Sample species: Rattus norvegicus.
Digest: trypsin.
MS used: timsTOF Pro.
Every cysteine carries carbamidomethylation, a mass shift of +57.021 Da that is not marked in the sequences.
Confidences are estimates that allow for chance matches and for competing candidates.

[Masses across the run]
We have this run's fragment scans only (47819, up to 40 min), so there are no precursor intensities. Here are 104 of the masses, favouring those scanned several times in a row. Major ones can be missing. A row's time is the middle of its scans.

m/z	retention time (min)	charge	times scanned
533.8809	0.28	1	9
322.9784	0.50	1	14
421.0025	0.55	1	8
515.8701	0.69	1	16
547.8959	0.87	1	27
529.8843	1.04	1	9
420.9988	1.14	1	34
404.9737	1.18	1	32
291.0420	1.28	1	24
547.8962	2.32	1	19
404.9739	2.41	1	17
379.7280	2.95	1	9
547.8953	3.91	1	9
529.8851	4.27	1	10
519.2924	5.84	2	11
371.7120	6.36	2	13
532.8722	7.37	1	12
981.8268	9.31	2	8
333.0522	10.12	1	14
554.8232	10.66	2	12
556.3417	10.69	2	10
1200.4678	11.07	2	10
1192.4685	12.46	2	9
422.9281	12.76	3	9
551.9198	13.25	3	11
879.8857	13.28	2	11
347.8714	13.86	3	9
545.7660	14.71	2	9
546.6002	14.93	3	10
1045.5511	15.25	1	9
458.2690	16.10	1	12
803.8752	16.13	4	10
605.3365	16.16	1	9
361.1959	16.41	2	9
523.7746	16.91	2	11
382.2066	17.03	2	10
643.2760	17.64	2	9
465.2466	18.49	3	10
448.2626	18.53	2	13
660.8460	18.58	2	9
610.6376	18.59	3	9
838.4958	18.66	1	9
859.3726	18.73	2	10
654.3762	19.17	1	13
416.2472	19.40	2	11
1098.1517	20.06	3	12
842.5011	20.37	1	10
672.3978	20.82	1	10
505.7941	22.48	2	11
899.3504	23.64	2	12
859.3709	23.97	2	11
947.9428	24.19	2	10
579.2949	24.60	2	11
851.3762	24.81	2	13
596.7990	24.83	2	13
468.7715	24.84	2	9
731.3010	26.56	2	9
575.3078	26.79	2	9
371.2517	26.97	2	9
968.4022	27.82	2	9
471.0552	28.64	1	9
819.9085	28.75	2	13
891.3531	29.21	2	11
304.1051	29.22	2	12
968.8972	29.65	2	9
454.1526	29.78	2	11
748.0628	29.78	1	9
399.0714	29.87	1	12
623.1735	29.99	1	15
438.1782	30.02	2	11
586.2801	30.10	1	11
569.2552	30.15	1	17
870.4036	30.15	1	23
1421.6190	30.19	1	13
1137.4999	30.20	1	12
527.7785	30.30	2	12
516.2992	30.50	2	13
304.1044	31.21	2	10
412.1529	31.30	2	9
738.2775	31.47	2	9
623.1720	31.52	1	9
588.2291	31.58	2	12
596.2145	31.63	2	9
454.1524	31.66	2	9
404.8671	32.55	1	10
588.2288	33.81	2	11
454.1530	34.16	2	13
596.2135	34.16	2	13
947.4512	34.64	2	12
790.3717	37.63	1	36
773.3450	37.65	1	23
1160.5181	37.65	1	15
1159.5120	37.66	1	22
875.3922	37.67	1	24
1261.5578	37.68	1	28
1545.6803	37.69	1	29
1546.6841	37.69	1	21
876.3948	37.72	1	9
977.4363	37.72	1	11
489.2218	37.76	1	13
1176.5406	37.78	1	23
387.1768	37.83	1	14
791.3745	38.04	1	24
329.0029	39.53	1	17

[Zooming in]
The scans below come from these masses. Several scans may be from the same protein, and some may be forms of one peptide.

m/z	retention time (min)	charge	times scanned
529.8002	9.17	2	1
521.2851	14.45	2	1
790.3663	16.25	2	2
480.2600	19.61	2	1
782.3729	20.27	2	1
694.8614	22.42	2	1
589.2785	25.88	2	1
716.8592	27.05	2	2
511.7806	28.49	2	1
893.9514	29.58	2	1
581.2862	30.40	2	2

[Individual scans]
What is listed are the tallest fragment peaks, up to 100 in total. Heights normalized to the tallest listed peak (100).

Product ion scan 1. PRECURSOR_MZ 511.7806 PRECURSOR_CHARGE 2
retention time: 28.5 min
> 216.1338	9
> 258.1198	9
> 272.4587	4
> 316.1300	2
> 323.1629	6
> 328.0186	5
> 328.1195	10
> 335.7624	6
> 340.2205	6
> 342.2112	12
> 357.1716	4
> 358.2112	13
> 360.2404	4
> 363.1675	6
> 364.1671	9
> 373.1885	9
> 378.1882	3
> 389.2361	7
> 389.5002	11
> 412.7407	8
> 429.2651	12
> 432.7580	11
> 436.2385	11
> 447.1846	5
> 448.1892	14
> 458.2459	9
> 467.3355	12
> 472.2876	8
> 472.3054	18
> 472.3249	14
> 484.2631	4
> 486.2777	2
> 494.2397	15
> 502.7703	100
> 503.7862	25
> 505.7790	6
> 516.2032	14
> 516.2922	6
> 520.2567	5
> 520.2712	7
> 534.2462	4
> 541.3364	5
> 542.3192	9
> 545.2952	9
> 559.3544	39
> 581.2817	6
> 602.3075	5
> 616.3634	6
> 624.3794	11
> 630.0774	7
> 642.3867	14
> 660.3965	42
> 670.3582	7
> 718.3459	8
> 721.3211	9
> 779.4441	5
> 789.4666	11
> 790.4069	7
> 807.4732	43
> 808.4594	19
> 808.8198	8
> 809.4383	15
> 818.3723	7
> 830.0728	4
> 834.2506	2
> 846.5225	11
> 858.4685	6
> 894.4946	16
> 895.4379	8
Ions assigned: 342.2112 -> y3-NH3, 363.1675 -> b3, 447.1846 -> b4-NH3, 472.3249 -> y4, 502.7703 -> precursor-H2O(2+), 541.3364 -> y5-H2O, 542.3192 -> y5-NH3, 559.3544 -> y5, 642.3867 -> y6-H2O, 660.3965 -> y6, 718.3459 -> b7-NH3, 789.4666 -> y7-H2O, 807.4732 -> y7, 894.4946 -> y8
Possible peptides: {"QSFTSLALR": 0.99}
Protein: Ankyrin-3 (Ank3, O70511)

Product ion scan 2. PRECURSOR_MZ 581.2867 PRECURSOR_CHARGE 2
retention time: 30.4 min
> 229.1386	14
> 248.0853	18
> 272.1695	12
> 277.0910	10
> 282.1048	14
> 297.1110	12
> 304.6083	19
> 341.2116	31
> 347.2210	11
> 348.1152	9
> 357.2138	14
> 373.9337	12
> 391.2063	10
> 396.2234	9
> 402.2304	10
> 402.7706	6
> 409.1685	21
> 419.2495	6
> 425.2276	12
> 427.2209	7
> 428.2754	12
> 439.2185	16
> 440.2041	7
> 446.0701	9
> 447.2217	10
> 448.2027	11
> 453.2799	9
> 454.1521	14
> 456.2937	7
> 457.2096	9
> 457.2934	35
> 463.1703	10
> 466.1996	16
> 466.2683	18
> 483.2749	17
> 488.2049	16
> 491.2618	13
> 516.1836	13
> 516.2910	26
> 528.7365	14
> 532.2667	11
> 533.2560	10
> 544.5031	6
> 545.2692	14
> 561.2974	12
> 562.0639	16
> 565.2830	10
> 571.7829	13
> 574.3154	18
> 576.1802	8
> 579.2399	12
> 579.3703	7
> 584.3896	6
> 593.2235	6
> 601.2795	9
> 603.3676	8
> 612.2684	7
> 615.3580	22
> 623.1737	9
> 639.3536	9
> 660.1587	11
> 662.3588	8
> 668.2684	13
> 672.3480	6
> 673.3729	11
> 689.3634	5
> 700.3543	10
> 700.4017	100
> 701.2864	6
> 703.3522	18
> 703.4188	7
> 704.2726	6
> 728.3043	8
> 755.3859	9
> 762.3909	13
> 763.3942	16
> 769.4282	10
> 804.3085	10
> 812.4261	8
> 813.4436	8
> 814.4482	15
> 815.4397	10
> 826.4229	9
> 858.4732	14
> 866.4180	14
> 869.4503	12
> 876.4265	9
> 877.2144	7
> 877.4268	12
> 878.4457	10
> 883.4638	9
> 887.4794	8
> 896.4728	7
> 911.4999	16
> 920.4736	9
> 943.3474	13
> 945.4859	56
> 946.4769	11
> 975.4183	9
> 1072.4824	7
Ions assigned: 272.1695 -> y2, 348.1152 -> b3, 456.2937 -> y4, 603.3676 -> y5, 700.4017 -> y6, 814.4482 -> y7, 945.4859 -> y8
Possible peptides: {"TDMNPFLAPR": 0.99}
Protein: Similar to thyroid hormone receptor interactor 11 (LOC314393, A6JEJ2)

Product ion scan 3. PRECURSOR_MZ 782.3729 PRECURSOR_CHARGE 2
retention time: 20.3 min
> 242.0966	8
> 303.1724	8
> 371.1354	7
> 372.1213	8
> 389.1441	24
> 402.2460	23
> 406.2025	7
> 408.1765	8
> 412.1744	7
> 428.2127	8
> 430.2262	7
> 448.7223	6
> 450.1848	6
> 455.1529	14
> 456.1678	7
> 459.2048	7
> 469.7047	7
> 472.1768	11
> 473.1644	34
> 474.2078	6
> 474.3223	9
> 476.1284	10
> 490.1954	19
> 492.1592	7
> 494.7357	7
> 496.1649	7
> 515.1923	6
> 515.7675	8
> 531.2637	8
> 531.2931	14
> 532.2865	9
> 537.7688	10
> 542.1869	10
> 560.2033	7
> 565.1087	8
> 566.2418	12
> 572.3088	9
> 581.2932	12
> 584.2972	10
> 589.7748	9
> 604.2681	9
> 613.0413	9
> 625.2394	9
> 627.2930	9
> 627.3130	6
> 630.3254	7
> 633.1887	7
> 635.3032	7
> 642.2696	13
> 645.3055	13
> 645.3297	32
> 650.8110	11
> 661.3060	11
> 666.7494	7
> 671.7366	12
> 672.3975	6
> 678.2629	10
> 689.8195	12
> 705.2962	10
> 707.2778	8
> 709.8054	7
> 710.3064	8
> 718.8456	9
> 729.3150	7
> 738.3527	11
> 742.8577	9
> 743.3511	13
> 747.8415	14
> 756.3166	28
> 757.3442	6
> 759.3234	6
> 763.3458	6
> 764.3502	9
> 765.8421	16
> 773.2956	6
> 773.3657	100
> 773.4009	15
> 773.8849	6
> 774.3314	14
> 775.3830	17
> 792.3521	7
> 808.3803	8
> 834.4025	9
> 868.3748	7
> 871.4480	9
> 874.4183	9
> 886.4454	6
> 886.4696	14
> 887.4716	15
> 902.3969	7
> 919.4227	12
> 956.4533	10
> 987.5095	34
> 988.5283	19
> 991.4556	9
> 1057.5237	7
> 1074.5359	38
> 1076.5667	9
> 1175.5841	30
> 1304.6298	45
Ions assigned: 242.0966 -> b2-H2O, 303.1724 -> y2, 371.1354 -> b3-H2O, 372.1213 -> b3-NH3, 389.1441 -> b3, 402.2460 -> y3, 430.2262 -> internal STLQ, 472.1768 -> b4-H2O, 473.1644 -> b4-NH3, 490.1954 -> b4, 531.2931 -> y4, 537.7688 -> y9(2+), 560.2033 -> b5-NH3, 627.3130 -> y5-H2O, 645.3297 -> y5, 678.2629 -> b6, 773.3657 -> precursor-H2O(2+), 773.4009 -> y6, 774.3314 -> b7-NH3, 886.4696 -> y7, 887.4716 -> y7 13C, 902.3969 -> b8-NH3, 919.4227 -> b8, 987.5095 -> y8, 1057.5237 -> y9-NH3, 1074.5359 -> y9, 1175.5841 -> y10, 1304.6298 -> y11
Possible peptides: {"QMETSTLQNEVQR": 0.99}
Protein: Similar to thyroid hormone receptor interactor 11 (LOC314393, A6JEJ2)

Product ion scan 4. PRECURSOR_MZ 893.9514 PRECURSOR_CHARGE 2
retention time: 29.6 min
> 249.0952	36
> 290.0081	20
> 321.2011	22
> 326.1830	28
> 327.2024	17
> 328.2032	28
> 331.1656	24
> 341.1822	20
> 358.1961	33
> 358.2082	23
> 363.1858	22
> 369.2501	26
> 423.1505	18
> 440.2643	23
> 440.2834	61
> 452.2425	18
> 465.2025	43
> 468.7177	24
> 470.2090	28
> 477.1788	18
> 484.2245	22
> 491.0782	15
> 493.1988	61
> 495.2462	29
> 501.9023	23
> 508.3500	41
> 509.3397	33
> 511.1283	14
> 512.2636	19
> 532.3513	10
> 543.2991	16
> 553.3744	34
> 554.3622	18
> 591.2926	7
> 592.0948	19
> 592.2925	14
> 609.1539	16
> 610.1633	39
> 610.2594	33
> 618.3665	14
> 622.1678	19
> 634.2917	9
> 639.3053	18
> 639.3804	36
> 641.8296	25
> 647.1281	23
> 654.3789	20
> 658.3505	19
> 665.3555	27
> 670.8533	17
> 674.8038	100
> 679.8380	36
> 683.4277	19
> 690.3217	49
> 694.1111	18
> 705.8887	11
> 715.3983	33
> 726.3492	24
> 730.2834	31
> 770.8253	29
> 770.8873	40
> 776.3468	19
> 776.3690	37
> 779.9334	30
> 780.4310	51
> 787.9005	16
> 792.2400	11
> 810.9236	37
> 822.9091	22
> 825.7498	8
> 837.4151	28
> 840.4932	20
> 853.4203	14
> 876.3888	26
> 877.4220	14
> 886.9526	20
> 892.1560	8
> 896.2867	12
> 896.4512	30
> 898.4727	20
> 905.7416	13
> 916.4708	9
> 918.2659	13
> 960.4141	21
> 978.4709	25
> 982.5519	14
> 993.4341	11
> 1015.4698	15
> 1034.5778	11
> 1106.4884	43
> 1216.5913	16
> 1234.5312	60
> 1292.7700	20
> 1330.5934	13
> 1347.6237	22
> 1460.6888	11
Ions assigned: 327.2024 -> b4, 363.1858 -> y3, 440.2834 -> b5, 553.3744 -> b6, 591.2926 -> y5, 776.3690 -> y7, 822.9091 -> y15(2+), 877.4220 -> y8, 1106.4884 -> y10, 1234.5312 -> y11, 1330.5934 -> y12-NH3, 1347.6237 -> y12, 1460.6888 -> y13
Possible peptides: {"AAALLLQNDTNADIESK": 0.90}
Protein: Ankyrin-3 (Ank3, O70511)

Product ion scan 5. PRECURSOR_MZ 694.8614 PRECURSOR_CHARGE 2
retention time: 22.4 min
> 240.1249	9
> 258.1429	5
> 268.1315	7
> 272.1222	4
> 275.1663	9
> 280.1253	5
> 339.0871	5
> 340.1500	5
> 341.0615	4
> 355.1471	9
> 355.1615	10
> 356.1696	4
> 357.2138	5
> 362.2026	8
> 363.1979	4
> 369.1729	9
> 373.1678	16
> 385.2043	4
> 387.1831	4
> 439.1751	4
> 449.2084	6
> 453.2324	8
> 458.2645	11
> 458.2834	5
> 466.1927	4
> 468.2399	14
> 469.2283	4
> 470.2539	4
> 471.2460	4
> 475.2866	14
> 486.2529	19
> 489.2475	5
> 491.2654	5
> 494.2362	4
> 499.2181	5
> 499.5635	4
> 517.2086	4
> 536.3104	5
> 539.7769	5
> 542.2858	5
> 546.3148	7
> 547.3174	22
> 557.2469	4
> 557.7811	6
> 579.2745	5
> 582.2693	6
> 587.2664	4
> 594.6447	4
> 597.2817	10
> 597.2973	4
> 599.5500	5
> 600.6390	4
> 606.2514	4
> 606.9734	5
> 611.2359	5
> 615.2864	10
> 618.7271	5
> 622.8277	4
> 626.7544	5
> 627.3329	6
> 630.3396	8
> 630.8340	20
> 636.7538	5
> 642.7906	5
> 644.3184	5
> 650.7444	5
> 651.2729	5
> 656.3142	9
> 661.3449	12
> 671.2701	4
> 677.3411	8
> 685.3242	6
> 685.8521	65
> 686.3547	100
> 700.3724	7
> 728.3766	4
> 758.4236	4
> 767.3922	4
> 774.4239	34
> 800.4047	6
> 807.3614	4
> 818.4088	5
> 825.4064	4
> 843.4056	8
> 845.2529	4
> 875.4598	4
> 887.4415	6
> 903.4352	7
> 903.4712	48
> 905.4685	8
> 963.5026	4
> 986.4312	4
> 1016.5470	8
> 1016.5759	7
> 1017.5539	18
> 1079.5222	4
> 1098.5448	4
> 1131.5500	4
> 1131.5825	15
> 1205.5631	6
Ions assigned: 258.1429 -> b2, 275.1663 -> y2, 355.1615 -> b3-H2O, 362.2026 -> y3, 373.1678 -> b3, 387.1831 -> internal DALS, 449.2084 -> b8-NH3(2+), 458.2645 -> y4-NH3, 468.2399 -> b4-H2O, 469.2283 -> b4-NH3, 475.2866 -> y4, 486.2529 -> b4, 546.3148 -> y5, 557.7811 -> b10(2+), 597.2817 -> b5-H2O, 615.2864 -> b5, 630.3396 -> y11(2+), 644.3184 -> y6-NH3, 661.3449 -> y6, 685.8521 -> precursor-H2O(2+), 686.3547 -> precursor-NH3(2+), 728.3766 -> b6, 774.4239 -> y7, 825.4064 -> b7-H2O, 843.4056 -> b7, 903.4712 -> y8, 1016.5470 -> y9, 1131.5825 -> y10
Possible peptides: {"EKDIEIDALSQK": 0.99}
Protein: Similar to thyroid hormone receptor interactor 11 (LOC314393, A6JEJ2)

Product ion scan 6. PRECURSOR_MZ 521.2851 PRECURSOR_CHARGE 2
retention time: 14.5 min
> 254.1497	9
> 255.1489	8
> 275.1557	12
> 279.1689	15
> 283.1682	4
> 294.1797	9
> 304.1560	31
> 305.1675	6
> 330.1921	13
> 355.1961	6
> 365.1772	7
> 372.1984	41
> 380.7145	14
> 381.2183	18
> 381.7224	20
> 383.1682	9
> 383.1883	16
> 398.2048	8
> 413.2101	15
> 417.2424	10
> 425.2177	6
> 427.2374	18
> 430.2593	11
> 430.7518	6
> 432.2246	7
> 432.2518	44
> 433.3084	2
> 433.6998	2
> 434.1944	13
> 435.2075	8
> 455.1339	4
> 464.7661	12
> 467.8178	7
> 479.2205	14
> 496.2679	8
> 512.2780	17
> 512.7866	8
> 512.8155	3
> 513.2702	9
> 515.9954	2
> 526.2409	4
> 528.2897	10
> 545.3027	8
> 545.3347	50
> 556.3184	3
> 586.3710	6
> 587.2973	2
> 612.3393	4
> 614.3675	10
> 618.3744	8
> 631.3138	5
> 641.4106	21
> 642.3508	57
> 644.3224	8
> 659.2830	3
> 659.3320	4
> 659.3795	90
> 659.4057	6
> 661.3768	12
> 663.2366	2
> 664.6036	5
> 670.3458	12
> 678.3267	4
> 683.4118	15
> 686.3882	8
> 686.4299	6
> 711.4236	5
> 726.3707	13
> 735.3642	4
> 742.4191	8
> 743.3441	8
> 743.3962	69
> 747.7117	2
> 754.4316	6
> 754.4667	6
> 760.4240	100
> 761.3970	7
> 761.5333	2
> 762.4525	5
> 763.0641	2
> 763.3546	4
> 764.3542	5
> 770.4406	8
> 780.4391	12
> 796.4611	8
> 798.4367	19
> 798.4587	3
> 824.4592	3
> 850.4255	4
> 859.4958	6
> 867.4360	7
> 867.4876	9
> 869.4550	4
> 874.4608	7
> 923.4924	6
Ions assigned: 254.1497 -> a3, 304.1560 -> y2, 330.1921 -> y5(2+), 355.1961 -> a4, 365.1772 -> b4-H2O, 372.1984 -> y6-NH3(2+), 380.7145 -> y6(2+), 383.1883 -> b4, 425.2177 -> b8-H2O(2+), 432.2518 -> y3, 479.2205 -> b5-H2O, 512.2780 -> precursor-H2O(2+), 545.3347 -> y4, 642.3508 -> y5-NH3, 659.3795 -> y5, 742.4191 -> y6-H2O, 743.3962 -> y6-NH3, 760.4240 -> y6, 850.4255 -> b8-NH3, 859.4958 -> y7
Possible peptides: {"(pyro)-QAVTNLKER": 0.99}
Protein: Similar to thyroid hormone receptor interactor 11 (LOC314393, A6JEJ2)

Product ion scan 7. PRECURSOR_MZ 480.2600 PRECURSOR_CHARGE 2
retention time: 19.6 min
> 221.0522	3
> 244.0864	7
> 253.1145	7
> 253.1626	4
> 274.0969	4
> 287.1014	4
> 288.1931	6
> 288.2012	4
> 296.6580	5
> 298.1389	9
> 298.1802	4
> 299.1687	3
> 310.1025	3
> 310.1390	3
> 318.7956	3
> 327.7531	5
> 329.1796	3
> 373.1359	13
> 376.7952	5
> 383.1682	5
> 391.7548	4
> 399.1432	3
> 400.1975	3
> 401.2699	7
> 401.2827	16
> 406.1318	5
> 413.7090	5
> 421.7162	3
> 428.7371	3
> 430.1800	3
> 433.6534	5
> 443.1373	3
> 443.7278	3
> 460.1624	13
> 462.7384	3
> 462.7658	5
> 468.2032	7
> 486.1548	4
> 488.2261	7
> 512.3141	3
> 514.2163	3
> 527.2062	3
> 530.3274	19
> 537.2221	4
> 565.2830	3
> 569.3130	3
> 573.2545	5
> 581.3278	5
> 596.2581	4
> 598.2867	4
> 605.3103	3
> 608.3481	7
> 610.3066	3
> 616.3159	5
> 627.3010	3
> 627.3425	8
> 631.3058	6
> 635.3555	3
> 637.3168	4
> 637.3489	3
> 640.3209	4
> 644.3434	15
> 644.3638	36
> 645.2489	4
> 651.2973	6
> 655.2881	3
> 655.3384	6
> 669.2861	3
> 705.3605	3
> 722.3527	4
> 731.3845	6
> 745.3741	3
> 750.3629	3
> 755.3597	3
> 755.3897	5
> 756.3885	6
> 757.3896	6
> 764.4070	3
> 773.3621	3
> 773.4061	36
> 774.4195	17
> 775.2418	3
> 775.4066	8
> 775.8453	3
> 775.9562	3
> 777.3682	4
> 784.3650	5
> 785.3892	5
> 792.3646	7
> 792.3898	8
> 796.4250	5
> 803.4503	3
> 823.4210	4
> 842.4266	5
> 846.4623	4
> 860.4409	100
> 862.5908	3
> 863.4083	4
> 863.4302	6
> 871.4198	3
Ions assigned: 288.2012 -> y2, 298.1389 -> b3-H2O, 401.2827 -> y3, 421.7162 -> y7-H2O(2+), 460.1624 -> internal SENE, 512.3141 -> y4-H2O, 530.3274 -> y4, 627.3425 -> y5-NH3, 644.3638 -> y5, 655.2881 -> b6-NH3, 755.3897 -> y6-H2O, 756.3885 -> y6-NH3, 773.4061 -> y6, 785.3892 -> b7, 842.4266 -> y7-H2O, 860.4409 -> y7
Possible peptides: {"VSENELLR": 0.99}
Protein: Similar to thyroid hormone receptor interactor 11 (LOC314393, A6JEJ2)

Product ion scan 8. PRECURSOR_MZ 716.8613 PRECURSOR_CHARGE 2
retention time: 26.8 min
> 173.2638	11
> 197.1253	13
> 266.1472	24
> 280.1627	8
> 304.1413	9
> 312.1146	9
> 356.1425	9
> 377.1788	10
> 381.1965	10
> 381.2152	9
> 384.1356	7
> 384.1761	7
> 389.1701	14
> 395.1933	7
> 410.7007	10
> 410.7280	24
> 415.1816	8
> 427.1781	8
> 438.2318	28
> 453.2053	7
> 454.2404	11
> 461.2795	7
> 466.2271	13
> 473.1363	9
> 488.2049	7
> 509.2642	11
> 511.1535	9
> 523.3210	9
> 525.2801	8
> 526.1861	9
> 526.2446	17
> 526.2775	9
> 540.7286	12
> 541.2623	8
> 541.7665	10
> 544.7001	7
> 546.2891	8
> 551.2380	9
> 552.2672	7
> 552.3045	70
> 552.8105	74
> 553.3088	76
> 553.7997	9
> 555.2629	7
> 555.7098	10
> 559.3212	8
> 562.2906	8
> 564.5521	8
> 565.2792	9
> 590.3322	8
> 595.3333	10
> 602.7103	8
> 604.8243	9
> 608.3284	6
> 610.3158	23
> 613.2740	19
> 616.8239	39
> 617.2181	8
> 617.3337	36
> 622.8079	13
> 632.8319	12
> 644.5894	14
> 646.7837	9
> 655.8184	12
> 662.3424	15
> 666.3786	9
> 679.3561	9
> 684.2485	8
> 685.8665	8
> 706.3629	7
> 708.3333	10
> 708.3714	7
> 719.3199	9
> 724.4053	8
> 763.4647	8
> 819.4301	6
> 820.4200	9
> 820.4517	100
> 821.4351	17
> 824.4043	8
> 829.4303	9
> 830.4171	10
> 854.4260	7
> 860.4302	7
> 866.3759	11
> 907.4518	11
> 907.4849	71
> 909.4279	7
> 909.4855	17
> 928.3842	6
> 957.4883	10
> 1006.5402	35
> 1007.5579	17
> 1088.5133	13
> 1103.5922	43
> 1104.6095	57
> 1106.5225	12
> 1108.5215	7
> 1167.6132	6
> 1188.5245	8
Ions assigned: 312.1146 -> b3-H2O, 356.1425 -> internal EEP, 410.7280 -> y7(2+), 427.1781 -> b4, 438.2318 -> y3, 454.2404 -> y8(2+), 509.2642 -> y4, 526.2446 -> b5, 546.2891 -> internal PLTAY, 552.3045 -> y10(2+), 552.8105 -> y10(2+) 13C, 553.3088 -> y10(2+) 13C2, 610.3158 -> y5, 613.2740 -> b6, 616.8239 -> y11(2+), 706.3629 -> y6-NH3, 820.4517 -> y7, 907.4849 -> y8, 1006.5402 -> y9, 1103.5922 -> y10
Possible peptides: {"AEEPVSPLTAYQK": 0.99}
Protein: Ankyrin-3 (Ank3, O70511)

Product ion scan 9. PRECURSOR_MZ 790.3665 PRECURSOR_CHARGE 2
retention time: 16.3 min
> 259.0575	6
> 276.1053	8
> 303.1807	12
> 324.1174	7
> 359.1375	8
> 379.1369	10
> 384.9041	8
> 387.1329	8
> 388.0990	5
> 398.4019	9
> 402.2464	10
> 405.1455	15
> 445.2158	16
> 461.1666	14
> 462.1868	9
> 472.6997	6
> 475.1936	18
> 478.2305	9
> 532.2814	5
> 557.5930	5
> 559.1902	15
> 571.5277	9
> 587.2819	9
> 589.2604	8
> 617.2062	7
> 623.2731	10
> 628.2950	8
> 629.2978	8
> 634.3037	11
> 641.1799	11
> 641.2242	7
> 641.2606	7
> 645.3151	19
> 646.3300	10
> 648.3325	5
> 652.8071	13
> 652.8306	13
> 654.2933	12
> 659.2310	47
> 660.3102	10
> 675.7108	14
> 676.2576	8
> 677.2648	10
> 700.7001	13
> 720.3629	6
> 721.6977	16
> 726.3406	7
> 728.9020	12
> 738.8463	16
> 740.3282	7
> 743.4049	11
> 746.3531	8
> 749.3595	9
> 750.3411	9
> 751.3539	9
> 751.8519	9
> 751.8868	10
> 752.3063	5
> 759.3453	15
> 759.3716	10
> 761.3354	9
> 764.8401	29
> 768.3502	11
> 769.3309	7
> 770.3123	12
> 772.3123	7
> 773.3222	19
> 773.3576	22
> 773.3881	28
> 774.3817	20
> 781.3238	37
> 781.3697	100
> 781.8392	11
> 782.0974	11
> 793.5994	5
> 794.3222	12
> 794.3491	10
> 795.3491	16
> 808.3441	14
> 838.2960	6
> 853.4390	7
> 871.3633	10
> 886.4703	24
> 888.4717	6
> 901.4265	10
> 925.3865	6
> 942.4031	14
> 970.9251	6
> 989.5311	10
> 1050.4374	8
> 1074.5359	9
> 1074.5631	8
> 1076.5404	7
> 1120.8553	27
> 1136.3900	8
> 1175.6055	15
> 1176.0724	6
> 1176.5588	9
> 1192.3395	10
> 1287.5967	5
Against scan 3, this peptide measures about 15.99 Da heavier. Shared peaks include scan 3's y2, y3, y6, y7 and y10.
Ions assigned: 276.1053 -> b2, 303.1807 -> y2, 387.1329 -> b3-H2O, 402.2464 -> y3, 405.1455 -> b3, 628.2950 -> y5-NH3, 652.8306 -> y11(2+), 676.2576 -> b6-H2O, 726.3406 -> y12(2+), 773.3881 -> y6, 781.3697 -> precursor-H2O(2+), 886.4703 -> y7, 1074.5631 -> y9, 1175.6055 -> y10, 1287.5967 -> y11-NH3
Possible peptides: {"QM(ox)ETSTLQNEVQR": 0.99}
Protein: Similar to thyroid hormone receptor interactor 11 (LOC314393, A6JEJ2)

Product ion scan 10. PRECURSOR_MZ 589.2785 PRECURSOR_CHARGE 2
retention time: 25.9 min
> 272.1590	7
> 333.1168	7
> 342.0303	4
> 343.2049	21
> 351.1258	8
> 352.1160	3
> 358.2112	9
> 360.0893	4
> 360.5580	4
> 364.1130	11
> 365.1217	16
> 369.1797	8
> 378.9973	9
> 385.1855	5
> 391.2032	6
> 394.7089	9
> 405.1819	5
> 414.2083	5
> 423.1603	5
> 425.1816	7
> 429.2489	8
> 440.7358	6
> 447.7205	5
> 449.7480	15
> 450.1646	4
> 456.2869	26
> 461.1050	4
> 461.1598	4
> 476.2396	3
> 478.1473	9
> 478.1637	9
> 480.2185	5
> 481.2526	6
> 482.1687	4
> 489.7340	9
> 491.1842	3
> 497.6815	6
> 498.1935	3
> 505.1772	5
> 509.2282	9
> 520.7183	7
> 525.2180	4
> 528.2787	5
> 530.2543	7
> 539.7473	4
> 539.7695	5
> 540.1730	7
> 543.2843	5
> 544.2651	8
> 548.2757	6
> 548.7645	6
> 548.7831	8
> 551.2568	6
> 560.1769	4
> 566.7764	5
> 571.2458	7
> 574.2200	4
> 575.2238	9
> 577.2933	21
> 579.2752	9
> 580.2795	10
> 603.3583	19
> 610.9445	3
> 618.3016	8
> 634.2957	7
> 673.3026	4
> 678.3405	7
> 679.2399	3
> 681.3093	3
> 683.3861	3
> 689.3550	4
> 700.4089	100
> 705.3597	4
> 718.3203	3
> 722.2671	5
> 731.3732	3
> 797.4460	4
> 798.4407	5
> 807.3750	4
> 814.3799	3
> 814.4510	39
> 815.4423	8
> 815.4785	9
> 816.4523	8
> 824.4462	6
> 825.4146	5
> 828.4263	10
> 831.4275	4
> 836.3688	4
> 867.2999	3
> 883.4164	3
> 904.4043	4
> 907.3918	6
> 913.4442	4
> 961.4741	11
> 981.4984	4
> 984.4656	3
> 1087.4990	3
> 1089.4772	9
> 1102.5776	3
Relative to scan 2, this peptide measures about 15.98 Da heavier. Recurring here: scan 2's y4, y5, y6 and y7. Shifted by that mass: that scan's y8 to 961.4741.
Ions assigned: 343.2049 -> y3, 358.2112 -> internal PFL, 364.1130 -> b3, 429.2489 -> internal PFLA, 450.1646 -> a4, 456.2869 -> y4, 478.1637 -> b4, 481.2526 -> y8(2+), 530.2543 -> y9-NH3(2+), 575.2238 -> b5, 580.2795 -> precursor-H2O(2+), 603.3583 -> y5, 683.3861 -> y6-NH3, 700.4089 -> y6, 722.2671 -> b6, 797.4460 -> y7-NH3, 814.4510 -> y7, 961.4741 -> y8
Possible peptides: {"TDM(ox)NPFLAPR": 0.99}
Protein: Similar to thyroid hormone receptor interactor 11 (LOC314393, A6JEJ2)

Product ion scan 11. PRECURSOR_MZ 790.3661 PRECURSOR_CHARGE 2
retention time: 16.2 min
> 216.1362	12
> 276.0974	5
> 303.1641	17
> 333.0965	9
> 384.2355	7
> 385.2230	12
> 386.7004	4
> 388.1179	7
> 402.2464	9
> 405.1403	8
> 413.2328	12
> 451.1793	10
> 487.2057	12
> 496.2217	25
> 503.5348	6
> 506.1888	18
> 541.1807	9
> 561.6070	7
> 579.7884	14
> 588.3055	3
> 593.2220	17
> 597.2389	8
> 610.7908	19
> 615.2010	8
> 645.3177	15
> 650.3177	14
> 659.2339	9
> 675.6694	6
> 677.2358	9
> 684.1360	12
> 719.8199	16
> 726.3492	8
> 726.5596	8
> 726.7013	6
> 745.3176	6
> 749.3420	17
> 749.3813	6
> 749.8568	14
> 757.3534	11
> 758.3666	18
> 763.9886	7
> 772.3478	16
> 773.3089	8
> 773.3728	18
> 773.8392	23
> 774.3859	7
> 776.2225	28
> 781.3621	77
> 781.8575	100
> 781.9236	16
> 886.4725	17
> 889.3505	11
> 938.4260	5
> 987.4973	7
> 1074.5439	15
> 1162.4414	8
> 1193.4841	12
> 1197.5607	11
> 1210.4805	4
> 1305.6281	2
The same precursor as scan 9 and at about the same time. The peaks in common include scan 9's b2, b3, y3, y7, y9 and y12(2+).
Ions assigned: 276.0974 -> b2, 384.2355 -> y3-H2O, 385.2230 -> y3-NH3, 388.1179 -> b3-NH3, 402.2464 -> y3, 405.1403 -> b3, 506.1888 -> b4, 579.7884 -> y10-NH3(2+), 588.3055 -> y10(2+), 593.2220 -> b5, 677.2358 -> b6-NH3, 726.3492 -> y12(2+), 758.3666 -> precursor-CH4SO(2+), 781.3621 -> precursor-H2O(2+), 781.8575 -> precursor-NH3(2+), 886.4725 -> y7, 1074.5439 -> y9
Possible peptides: {"QM(ox)ETSTLQNEVQR": 0.99}
Protein: Similar to thyroid hormone receptor interactor 11 (LOC314393, A6JEJ2)

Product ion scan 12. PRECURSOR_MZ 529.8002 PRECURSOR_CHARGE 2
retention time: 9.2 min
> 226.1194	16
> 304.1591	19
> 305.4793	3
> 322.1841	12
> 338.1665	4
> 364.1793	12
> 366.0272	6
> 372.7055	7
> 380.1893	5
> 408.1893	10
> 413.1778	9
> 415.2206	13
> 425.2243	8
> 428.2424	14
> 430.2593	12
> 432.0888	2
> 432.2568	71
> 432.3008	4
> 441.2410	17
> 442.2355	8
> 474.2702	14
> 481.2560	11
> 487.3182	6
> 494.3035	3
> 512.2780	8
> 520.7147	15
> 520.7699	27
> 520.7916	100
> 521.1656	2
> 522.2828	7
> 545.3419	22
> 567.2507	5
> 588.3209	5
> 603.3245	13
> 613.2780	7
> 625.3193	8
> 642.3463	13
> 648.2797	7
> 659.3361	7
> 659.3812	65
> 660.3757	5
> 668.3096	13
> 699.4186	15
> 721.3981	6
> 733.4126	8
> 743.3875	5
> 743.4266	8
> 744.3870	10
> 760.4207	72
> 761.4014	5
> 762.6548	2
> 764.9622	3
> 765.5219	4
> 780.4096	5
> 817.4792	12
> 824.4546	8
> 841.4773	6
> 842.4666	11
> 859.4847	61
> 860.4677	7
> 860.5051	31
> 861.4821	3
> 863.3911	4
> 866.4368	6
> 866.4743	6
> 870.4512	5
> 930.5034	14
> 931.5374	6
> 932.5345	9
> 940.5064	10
Compared with scan 6, the neutral mass is about 17.03 Da heavier. The peaks in common include that scan's y2, y3, y4, y5, y6 and y7.
Ions assigned: 304.1591 -> y2, 430.2593 -> y7(2+), 432.2568 -> y3, 520.7916 -> precursor-H2O(2+), 545.3419 -> y4, 642.3463 -> y5-NH3, 659.3812 -> y5, 760.4207 -> y6, 841.4773 -> y7-H2O, 842.4666 -> y7-NH3, 859.4847 -> y7, 866.4743 -> b8-H2O
Possible peptides: {"QAVTNLKER": 0.99}
Protein: Similar to thyroid hormone receptor interactor 11 (LOC314393, A6JEJ2)

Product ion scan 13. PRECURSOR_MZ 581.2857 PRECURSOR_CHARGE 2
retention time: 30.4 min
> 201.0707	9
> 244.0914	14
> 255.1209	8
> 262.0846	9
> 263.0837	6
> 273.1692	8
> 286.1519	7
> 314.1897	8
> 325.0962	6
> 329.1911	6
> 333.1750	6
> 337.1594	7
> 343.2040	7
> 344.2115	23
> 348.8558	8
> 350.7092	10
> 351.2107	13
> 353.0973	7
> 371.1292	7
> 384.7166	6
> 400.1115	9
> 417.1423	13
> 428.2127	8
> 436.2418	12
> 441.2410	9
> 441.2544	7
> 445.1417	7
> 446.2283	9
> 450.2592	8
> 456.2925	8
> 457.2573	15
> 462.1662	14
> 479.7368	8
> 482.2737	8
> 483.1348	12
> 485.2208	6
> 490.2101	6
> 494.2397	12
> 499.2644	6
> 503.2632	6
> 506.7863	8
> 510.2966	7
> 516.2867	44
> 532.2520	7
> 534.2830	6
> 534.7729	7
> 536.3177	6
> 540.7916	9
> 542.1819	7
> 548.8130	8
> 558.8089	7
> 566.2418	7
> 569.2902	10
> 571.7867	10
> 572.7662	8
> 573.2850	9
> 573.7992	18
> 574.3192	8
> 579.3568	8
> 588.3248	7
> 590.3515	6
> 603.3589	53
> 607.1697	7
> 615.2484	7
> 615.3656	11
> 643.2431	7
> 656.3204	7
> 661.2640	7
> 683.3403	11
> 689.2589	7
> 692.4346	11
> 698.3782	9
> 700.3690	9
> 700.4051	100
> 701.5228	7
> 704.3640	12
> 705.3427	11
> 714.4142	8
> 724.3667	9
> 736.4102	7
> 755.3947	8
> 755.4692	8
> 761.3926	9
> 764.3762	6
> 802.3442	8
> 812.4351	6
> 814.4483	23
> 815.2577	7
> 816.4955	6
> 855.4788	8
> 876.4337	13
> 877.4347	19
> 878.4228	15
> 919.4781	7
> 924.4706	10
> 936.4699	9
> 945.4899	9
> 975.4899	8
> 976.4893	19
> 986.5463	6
Same precursor as scan 2 and at about the same time. Recurring here: scan 2's y4, y5, y6, y7 and y8.
Ions assigned: 343.2040 -> y3, 350.7092 -> y6(2+), 445.1417 -> b4-NH3, 456.2925 -> y4, 462.1662 -> b4, 490.2101 -> internal MNPF, 542.1819 -> b5-NH3, 572.7662 -> precursor-NH3(2+), 603.3589 -> y5, 689.2589 -> b6-NH3, 700.4051 -> y6, 802.3442 -> b7-NH3, 814.4483 -> y7, 945.4899 -> y8
Possible peptides: {"TDMNPFLAPR": 0.99}
Protein: Similar to thyroid hormone receptor interactor 11 (LOC314393, A6JEJ2)

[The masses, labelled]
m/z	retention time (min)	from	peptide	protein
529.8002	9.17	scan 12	QAVTNLKER	Similar to thyroid hormone receptor interactor 11 (A6JEJ2)
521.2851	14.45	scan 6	(pyro)-QAVTNLKER	Similar to thyroid hormone receptor interactor 11 (A6JEJ2)
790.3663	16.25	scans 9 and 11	QM(ox)ETSTLQNEVQR	Similar to thyroid hormone receptor interactor 11 (A6JEJ2)
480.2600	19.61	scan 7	VSENELLR	Similar to thyroid hormone receptor interactor 11 (A6JEJ2)
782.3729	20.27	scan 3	QMETSTLQNEVQR	Similar to thyroid hormone receptor interactor 11 (A6JEJ2)
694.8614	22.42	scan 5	EKDIEIDALSQK	Similar to thyroid hormone receptor interactor 11 (A6JEJ2)
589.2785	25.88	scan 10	TDM(ox)NPFLAPR	Similar to thyroid hormone receptor interactor 11 (A6JEJ2)
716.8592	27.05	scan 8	AEEPVSPLTAYQK	Ank3
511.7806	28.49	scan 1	QSFTSLALR	Ank3
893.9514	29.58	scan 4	AAALLLQNDTNADIESK	Ank3
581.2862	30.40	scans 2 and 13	TDMNPFLAPR	Similar to thyroid hormone receptor interactor 11 (A6JEJ2)

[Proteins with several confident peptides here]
- Scans 1, 4 and 8: 3 peptides of Ankyrin-3 (Ank3, O70511). These scans cover residues 217-233, 1457-1465 and 2539-2551 of its 2622 residues.
- Scans 2, 3, 5, 6, 7, 9, 10, 11, 12 and 13: 5 peptides of Similar to thyroid hormone receptor interactor 11 (LOC314393, A6JEJ2). These scans cover residues 1133-1144, 1399-1415, 1522-1534 and 1774-1783 of its 1836 residues.